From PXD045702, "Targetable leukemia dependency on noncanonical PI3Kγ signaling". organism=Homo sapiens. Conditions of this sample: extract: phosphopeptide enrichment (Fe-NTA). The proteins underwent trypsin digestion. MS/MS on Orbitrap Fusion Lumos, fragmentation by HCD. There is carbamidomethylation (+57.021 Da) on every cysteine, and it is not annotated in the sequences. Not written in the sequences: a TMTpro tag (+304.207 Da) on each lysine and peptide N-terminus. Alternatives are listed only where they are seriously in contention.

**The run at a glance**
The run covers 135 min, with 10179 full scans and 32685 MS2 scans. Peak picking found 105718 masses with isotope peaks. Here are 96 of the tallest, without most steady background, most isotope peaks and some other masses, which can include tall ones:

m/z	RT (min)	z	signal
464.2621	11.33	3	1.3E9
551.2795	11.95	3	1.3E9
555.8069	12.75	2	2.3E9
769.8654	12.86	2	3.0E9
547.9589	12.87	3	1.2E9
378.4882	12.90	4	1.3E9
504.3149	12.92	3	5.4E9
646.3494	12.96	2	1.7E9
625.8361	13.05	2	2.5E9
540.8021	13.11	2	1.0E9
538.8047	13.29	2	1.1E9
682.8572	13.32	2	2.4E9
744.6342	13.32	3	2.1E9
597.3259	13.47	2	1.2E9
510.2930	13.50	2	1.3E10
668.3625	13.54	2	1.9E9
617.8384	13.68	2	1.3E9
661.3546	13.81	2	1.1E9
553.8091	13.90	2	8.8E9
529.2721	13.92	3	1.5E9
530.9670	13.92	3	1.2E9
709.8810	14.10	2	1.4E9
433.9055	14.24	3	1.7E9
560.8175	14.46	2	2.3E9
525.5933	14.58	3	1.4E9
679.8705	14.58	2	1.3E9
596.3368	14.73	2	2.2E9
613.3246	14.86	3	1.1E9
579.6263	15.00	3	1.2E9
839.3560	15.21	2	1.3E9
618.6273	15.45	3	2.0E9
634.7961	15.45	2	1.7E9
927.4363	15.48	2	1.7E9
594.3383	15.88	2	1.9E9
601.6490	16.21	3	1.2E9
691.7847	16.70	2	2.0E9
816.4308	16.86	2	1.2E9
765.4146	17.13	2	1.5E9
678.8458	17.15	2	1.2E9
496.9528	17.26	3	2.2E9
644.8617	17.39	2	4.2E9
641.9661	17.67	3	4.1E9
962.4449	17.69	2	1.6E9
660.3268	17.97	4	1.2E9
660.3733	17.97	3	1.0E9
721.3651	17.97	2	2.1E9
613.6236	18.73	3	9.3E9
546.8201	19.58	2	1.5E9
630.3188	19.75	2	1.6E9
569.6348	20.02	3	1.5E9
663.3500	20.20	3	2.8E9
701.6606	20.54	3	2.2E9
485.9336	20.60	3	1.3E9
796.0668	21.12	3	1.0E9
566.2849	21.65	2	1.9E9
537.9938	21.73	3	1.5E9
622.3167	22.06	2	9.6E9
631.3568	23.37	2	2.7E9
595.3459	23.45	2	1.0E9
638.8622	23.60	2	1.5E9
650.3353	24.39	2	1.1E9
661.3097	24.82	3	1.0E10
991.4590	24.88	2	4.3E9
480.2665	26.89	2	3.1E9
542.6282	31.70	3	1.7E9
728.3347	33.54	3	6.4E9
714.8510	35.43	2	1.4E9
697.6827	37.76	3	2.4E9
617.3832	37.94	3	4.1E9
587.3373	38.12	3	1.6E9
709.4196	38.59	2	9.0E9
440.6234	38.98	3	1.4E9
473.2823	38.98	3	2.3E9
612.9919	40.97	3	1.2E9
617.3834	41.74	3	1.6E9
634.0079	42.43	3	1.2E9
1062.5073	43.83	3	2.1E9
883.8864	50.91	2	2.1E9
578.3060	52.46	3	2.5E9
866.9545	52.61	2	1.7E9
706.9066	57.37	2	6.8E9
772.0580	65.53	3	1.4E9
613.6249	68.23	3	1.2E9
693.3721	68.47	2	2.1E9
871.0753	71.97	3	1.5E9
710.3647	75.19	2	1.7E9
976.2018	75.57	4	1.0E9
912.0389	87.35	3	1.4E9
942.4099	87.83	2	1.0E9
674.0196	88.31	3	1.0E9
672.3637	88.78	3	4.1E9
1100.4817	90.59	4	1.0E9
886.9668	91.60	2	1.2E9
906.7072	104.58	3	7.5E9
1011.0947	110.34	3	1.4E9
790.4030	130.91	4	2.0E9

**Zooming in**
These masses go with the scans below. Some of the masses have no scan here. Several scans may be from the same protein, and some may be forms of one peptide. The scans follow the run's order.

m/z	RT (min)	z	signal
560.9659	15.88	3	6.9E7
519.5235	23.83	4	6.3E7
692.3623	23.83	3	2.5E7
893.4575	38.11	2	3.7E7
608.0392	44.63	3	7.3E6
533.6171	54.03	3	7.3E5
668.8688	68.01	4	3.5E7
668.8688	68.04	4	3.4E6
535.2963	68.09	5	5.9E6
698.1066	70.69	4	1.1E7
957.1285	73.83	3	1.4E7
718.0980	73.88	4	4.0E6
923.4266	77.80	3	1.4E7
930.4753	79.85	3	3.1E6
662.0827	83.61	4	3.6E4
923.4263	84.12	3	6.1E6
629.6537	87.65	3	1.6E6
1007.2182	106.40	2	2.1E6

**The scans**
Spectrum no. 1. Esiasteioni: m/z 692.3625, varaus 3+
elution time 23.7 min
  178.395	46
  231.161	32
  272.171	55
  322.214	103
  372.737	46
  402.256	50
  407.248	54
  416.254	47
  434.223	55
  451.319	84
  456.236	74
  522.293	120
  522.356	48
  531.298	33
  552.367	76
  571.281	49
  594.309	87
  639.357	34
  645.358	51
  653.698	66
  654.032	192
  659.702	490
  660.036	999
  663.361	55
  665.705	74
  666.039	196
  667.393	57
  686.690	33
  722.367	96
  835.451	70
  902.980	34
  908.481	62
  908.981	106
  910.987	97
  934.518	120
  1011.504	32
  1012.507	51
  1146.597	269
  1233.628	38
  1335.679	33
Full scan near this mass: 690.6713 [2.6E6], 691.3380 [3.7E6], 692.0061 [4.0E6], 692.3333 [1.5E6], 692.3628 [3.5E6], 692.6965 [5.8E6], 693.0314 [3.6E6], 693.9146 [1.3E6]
Putative peptide: RLS[+79.9663]TSPDVIQGHQPR (probable)
Source protein: Ubiquitin-conjugating enzyme E2 J1 (UBE2J1, Q9Y385)
Annotated peaks: b1++ (231.161), y2 (272.171), b3-H3PO4++ (322.214), b4-H3PO4++ (372.737), b5-H3PO4++ (416.254), b5-H2O++ (456.236), b7-H3PO4++ (522.293), b7++ (571.281), y5 (594.309), p-H3PO4+++ (659.702), p-H3PO4+++ isotope (660.036), p-NH3+++ (686.690), y6 (722.367), y7 (835.451), y8 (934.518), y10 (1146.597), y11 (1233.628)

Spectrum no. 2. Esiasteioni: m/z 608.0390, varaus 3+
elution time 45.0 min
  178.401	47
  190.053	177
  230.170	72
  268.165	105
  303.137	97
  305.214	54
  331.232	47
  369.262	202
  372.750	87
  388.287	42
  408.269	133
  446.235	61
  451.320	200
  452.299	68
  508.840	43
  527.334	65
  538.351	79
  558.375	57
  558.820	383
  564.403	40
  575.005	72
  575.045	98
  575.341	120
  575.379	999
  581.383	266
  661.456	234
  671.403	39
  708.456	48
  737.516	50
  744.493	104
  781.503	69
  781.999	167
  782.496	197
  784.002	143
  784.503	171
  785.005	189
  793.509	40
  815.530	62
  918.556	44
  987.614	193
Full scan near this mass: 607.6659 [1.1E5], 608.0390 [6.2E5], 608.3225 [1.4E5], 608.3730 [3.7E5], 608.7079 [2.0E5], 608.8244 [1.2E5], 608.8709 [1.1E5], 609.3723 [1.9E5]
Putative peptide: KPS[+79.9663]LVASK (secure)
Source protein: cAMP-regulated phosphoprotein 19 (ARPP19, P56211)
Annotated peaks: whole tag (305.214), b1++ (369.262), y1 (451.320), b3-H3PO4++ (452.299), b4-H3PO4++ (508.840), y2 (538.351), b5-H3PO4++ (558.375), p-H3PO4+++ (575.379), y4 (708.456), b1 (737.516), y7-H3PO4 (987.614)

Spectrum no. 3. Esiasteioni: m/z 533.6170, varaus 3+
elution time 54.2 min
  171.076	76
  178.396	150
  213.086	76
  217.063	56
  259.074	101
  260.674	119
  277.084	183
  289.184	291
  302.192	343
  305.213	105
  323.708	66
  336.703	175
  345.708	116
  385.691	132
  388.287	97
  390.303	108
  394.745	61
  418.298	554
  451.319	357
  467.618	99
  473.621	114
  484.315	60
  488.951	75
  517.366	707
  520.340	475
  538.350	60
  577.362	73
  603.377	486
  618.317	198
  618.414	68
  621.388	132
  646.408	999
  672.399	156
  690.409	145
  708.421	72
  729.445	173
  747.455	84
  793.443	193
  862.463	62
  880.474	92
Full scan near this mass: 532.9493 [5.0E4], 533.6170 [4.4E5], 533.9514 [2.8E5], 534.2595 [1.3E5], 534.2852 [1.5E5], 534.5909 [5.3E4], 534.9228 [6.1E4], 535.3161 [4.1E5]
Putative peptide: IVEM[+15.9949]STS[+79.9663]K (secure)
Source protein: Eukaryotic translation initiation factor 5A-1 (EIF5A, P63241) (or a close relative)
Annotated peaks: int(EM[+15.9949]-H2O) (259.074), y2-H3PO4++ (260.674), int(EM[+15.9949]) (277.084), whole tag (305.213), a1 (390.303), b1 (418.298), y1 (451.319), b2 (517.366), y2-H3PO4 (520.340), y2 (618.317), a3 (618.414), y3-H3PO4 (621.388), b3 (646.408), y4-H3PO4 (708.421), b4-CH4SO (729.445), b4 (793.443), b5-H2O (862.463), b5 (880.474)

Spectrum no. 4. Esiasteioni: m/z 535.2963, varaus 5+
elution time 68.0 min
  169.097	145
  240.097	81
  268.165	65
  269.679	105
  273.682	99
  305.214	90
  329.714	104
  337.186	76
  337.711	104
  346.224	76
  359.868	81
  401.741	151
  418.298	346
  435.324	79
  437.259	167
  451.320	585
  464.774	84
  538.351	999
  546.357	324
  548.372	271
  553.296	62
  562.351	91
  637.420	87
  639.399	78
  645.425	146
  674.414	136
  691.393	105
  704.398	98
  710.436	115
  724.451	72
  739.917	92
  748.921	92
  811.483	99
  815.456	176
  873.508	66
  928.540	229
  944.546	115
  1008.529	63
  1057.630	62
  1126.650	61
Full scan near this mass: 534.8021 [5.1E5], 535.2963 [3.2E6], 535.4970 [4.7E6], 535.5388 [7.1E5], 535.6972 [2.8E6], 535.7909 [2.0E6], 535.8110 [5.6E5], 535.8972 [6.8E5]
Putative peptide: LQQQAALS[+79.9663]PTTAPAVSSVSK (probable) / LQQQAALSPTT[+79.9663]APAVSSVSK (outside chance) / LQQQAALSPT[+79.9663]TAPAVSSVSK (outside chance)
Source protein: Transcriptional repressor p66-beta (GATAD2B, Q8WXI9)
Annotated peaks (top candidate): int(AP) (169.097), int(PAV) (268.165), y2++ (269.679), whole tag (305.214), b1 (418.298), y1 (451.320), y2 (538.351), b2 (546.357), y3 (637.420), b3 (674.414), y4 (724.451), y5 (811.483), b5 (873.508), b6 (944.546), b7 (1057.630), b8-H3PO4 (1126.650)

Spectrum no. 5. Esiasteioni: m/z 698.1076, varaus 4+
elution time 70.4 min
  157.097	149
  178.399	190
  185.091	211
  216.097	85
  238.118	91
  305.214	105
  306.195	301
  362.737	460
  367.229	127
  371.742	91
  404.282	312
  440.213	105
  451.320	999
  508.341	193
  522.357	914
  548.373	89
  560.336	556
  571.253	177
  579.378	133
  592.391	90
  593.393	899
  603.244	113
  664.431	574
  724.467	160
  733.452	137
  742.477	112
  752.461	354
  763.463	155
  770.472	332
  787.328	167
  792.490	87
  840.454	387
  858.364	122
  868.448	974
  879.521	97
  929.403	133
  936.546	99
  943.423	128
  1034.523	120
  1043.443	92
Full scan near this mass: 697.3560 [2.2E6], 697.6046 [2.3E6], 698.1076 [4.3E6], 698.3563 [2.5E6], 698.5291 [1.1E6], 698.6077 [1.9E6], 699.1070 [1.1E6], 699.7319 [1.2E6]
Putative peptide: VSS[+79.9663]PLPSPSAMTDAANSQAAAK (favoured) / VS[+79.9663]SPLPSPSAMTDAANSQAAAK (outside chance)
Source protein: Transcriptional repressor p66-beta (GATAD2B, Q8WXI9)
Annotated peaks (top candidate): int(PS-CO) (157.097), int(PS) (185.091), int(SQ) (216.097), whole tag (305.214), b1 (404.282), int(PSPSA) (440.213), y1 (451.320), y2 (522.357), b3-H3PO4 (560.336), int(PSPSAM) (571.253), y3 (593.393), int(PSAMTD) (603.244), y4 (664.431), b5-H3PO4 (770.472), y5 (792.490), a5 (840.454), b5 (868.448), y6 (879.521), b7-H2O (1034.523)

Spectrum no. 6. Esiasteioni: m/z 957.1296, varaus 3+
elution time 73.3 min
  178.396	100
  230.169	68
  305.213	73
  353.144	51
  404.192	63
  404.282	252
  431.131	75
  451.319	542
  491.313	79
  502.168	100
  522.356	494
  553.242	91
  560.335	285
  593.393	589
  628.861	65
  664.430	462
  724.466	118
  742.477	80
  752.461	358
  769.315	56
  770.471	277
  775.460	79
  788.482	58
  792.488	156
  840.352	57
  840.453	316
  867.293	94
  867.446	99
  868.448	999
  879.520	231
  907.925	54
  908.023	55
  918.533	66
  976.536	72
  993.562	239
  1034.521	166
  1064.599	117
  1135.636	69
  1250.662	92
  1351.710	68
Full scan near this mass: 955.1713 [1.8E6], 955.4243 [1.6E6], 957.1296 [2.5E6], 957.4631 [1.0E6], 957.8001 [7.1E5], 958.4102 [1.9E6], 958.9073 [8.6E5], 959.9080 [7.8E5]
Putative peptide: VSS[+79.9663]PLPS[+79.9663]PSAMTDAANSQAAAK (probable)
Source protein: Transcriptional repressor p66-beta (GATAD2B, Q8WXI9)
Annotated peaks: whole tag (305.213), b1 (404.282), y1 (451.319), b2 (491.313), y2 (522.356), b3-H3PO4 (560.335), y3 (593.393), y4 (664.430), b5-H3PO4 (770.471), y5-NH3 (775.460), y5 (792.488), a5 (840.453), b5 (868.448), y6 (879.520), y7-NH3 (976.536), y7 (993.562), b7-H3PO4 (1034.521), y8 (1064.599), y9 (1135.636), y10 (1250.662), y11 (1351.710)

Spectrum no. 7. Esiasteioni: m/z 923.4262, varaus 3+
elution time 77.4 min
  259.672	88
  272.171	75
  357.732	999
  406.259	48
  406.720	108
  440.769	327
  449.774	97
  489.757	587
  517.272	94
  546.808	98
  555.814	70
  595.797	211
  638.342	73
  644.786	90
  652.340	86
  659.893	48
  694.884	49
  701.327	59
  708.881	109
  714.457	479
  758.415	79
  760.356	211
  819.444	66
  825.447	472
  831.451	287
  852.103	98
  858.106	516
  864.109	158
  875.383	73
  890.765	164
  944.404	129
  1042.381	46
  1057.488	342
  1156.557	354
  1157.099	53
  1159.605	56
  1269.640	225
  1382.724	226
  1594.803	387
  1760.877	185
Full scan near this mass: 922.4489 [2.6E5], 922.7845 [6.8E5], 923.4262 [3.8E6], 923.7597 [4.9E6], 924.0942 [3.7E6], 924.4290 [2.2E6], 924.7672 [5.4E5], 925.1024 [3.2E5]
Putative peptide: GRLT[+79.9663]PS[+79.9663]PDIIVLS[+79.9663]DNEASSPR (probable)
Source protein: Transcriptional repressor p66-beta (GATAD2B, Q8WXI9)
Annotated peaks: b2++ (259.672), y2 (272.171), b4-H3PO4++ (357.732), b5-H3PO4++ (406.259), b4++ (406.720), b6-H3PO4++ (489.757), y5 (517.272), b8-H3PO4++ (595.797), b8++ (644.786), b9-H3PO4++ (652.340), b9++ (701.327), b10-H3PO4++ (708.881), b4-H3PO4 (714.457), b11-H3PO4++ (758.415), y7 (760.356), y8 (875.383), p-H3PO4+++ (890.765), y9-H3PO4 (944.404), y9 (1042.381), y10-H3PO4 (1057.488), y11-H3PO4 (1156.557), y12-H3PO4 (1269.640), y13-H3PO4 (1382.724), y15-H3PO4 (1594.803)

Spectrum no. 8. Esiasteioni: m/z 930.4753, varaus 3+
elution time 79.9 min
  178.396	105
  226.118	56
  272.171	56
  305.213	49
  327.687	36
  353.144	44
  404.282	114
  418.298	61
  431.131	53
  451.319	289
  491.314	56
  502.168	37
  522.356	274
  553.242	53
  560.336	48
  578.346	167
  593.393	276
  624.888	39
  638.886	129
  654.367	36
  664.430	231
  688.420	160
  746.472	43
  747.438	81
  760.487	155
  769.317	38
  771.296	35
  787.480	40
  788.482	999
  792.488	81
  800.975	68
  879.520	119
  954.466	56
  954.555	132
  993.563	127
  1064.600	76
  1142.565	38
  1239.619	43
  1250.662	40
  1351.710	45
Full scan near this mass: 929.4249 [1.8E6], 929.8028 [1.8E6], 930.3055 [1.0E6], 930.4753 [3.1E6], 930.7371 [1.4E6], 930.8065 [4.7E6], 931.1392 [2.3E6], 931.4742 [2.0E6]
Compared with scan 6, this peptide measures about 79.96 Da lighter. Shared peaks include that scan's y3, y4, y5, y6, y7, y8, y10 and y11. Shifted by that mass: that scan's b5 to 788.482.
Putative peptide: VSSPLPS[+79.9663]PSAMTDAANSQAAAK (probable) / VSSPLPSPS[+79.9663]AMTDAANSQAAAK (outside chance)
Source protein: Transcriptional repressor p66-beta (GATAD2B, Q8WXI9)
Annotated peaks (top candidate): whole tag (305.213), b1 (404.282), y1 (451.319), b2 (491.314), y2 (522.356), b3-H2O (560.336), b3 (578.346), y3 (593.393), y4 (664.430), a5 (760.487), b5 (788.482), y5 (792.488), y6 (879.520), b7-H3PO4 (954.555), y7 (993.563), y8 (1064.600), y10 (1250.662), y11 (1351.710)

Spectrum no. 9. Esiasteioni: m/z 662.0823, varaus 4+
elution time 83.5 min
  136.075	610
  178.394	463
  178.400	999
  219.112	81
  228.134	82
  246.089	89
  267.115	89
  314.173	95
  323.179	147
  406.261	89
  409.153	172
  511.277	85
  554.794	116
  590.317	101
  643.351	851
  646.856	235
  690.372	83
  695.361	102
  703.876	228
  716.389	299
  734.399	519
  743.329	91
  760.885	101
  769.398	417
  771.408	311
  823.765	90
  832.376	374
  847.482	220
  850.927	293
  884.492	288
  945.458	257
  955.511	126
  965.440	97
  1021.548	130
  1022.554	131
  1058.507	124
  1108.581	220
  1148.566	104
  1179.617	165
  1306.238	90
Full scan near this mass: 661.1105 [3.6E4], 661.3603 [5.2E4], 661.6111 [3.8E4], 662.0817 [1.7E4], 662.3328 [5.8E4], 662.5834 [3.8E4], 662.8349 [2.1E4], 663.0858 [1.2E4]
Putative peptide: TT[+79.9663]SSAIYMNLASHIQPGTVNR (uncertain) / TTS[+79.9663]SAIYMNLASHIQPGTVNR (outside chance) / TTSS[+79.9663]AIYMNLASHIQPGTVNR (outside chance)
Source protein: Transcriptional repressor p66-beta (GATAD2B, Q8WXI9)
Annotated peaks (top candidate): imm(Y) (136.075), int(NL) (228.134), int(MN) (246.089), b1 (406.261), int(YMN) (409.153), y9++ (511.277), y10++ (554.794), y11++ (590.317), y6 (643.351), y12++ (646.856), y13-NH3++ (695.361), y13++ (703.876), b5-H3PO4 (734.399), b4-H2O (743.329), y14-NH3++ (760.885), y14++ (769.398), y7 (771.408), b5 (832.376), b6-H3PO4 (847.482), y15++ (850.927), y8 (884.492), b6 (945.458), y9 (1021.548), y9 isotope (1022.554), y10 (1108.581), y11 (1179.617)

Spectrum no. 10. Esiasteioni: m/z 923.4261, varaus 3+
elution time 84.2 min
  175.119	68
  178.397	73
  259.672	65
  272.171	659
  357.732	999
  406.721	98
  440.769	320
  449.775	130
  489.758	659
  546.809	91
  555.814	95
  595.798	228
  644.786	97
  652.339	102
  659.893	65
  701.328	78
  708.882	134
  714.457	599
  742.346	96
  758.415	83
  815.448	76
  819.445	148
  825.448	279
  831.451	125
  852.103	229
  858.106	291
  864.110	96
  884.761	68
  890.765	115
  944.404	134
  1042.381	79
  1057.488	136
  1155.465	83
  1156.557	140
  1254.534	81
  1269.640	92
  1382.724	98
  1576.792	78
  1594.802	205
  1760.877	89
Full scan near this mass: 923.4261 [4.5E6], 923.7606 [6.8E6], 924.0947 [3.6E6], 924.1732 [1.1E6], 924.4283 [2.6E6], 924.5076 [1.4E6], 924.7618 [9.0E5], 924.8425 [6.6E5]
Same precursor as scan 7, but 7 min later. A modification may sit on another residue here, which would move the fragments between the two sites. Shared peaks include scan 7's b2++, b4++, b8++, b9++, y2 and y9.
Putative peptide: GRLT[+79.9663]PS[+79.9663]PDIIVLSDNEASS[+79.9663]PR (probable) / GRLT[+79.9663]PS[+79.9663]PDIIVLSDNEAS[+79.9663]SPR (outside chance)
Source protein: Transcriptional repressor p66-beta (GATAD2B, Q8WXI9)
Annotated peaks (top candidate): y1 (175.119), b2++ (259.672), y2 (272.171), b4-H3PO4++ (357.732), b4++ (406.721), b6-H3PO4++ (489.758), b8-H3PO4++ (595.798), b8++ (644.786), b9-H3PO4++ (652.339), b9++ (701.328), b10-H3PO4++ (708.882), b4-H3PO4 (714.457), y7-H3PO4 (742.346), b11-H3PO4++ (758.415), p-H3PO4+++ (890.765), y9-H3PO4 (944.404), y9 (1042.381), y10-H3PO4 (1057.488), y10 (1155.465), y11-H3PO4 (1156.557), y11 (1254.534), y12-H3PO4 (1269.640), y13-H3PO4 (1382.724), y15-H3PO4 (1594.802)

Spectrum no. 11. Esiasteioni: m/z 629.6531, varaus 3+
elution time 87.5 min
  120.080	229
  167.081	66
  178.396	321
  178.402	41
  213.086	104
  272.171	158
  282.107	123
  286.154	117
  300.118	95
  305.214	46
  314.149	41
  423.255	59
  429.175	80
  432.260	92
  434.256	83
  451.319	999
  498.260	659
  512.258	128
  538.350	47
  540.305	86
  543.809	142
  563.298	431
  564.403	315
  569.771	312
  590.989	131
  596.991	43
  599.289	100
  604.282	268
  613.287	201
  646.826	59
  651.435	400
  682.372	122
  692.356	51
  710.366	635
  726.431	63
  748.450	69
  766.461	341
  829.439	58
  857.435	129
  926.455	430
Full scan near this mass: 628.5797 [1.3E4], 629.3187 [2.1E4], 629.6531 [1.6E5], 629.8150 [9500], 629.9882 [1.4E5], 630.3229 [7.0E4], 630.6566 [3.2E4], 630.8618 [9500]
Putative peptide: EEFFS[+79.9663]PDSLK (secure)
Source protein: Zinc finger and BTB domain-containing protein 5 (ZBTB5, O15062)
Annotated peaks: imm(F) (120.080), int(PD) (213.086), int(PDS-H2O) (282.107), int(PDS) (300.118), whole tag (305.214), y5-H2O++ (423.255), y5++ (432.260), b1 (434.256), y1 (451.319), y7-H3PO4++ (540.305), b2 (563.298), y2 (564.403), p-H3PO4+++ (596.991), y3 (651.435), a3 (682.372), b3-H2O (692.356), b3 (710.366), y4-H2O (748.450), y4 (766.461), a4 (829.439), b4 (857.435), b5-H3PO4 (926.455)

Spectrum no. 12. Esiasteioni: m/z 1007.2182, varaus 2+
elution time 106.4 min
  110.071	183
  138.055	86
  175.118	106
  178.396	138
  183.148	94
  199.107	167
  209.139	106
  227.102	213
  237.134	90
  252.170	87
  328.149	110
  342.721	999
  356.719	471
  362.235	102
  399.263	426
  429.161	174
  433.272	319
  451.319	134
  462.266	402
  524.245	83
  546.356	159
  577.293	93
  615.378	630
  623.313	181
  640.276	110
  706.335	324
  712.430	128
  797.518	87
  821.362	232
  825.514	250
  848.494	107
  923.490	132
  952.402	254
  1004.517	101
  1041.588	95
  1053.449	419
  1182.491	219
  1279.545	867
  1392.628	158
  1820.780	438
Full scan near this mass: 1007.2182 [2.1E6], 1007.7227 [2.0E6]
Putative peptide: no reliable match

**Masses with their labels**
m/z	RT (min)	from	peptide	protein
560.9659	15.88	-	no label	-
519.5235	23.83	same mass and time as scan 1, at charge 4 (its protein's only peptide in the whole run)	RLS[+79.9663]TSPDVIQGHQPR	UBE2J1 (rests on one peptide)
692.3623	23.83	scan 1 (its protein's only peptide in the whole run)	RLS[+79.9663]TSPDVIQGHQPR	UBE2J1 (rests on one peptide)
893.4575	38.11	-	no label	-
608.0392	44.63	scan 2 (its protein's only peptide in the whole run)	KPS[+79.9663]LVASK	ARPP19 (rests on one peptide)
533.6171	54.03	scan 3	IVEM[+15.9949]STS[+79.9663]K	EIF5A (or a close relative)
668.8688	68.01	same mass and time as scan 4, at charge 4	LQQQAALS[+79.9663]PTTAPAVSSVSK (site uncertain)	GATAD2B
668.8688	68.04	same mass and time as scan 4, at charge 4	LQQQAALS[+79.9663]PTTAPAVSSVSK (site uncertain)	GATAD2B
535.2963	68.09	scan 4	LQQQAALS[+79.9663]PTTAPAVSSVSK (site uncertain)	GATAD2B
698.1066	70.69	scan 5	VSS[+79.9663]PLPSPSAMTDAANSQAAAK (site uncertain)	GATAD2B
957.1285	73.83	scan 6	VSS[+79.9663]PLPS[+79.9663]PSAMTDAANSQAAAK	GATAD2B
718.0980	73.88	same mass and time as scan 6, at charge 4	VSS[+79.9663]PLPS[+79.9663]PSAMTDAANSQAAAK	GATAD2B
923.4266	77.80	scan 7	GRLT[+79.9663]PS[+79.9663]PDIIVLS[+79.9663]DNEASSPR	GATAD2B
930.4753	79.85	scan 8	VSSPLPS[+79.9663]PSAMTDAANSQAAAK (site uncertain)	GATAD2B
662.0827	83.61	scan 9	TT[+79.9663]SSAIYMNLASHIQPGTVNR (site uncertain)	GATAD2B
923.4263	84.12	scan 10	GRLT[+79.9663]PS[+79.9663]PDIIVLSDNEASS[+79.9663]PR (site uncertain)	GATAD2B
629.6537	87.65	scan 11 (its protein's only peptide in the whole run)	EEFFS[+79.9663]PDSLK	ZBTB5 (rests on one peptide)
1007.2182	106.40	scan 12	no label	-

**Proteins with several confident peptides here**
- Scans 4, 5, 6, 7, 8, 9 and 10: 4 peptides of Transcriptional repressor p66-beta (GATAD2B, Q8WXI9). These scans cover residues 117-137, 311-353 and 479-498 of its 593 residues.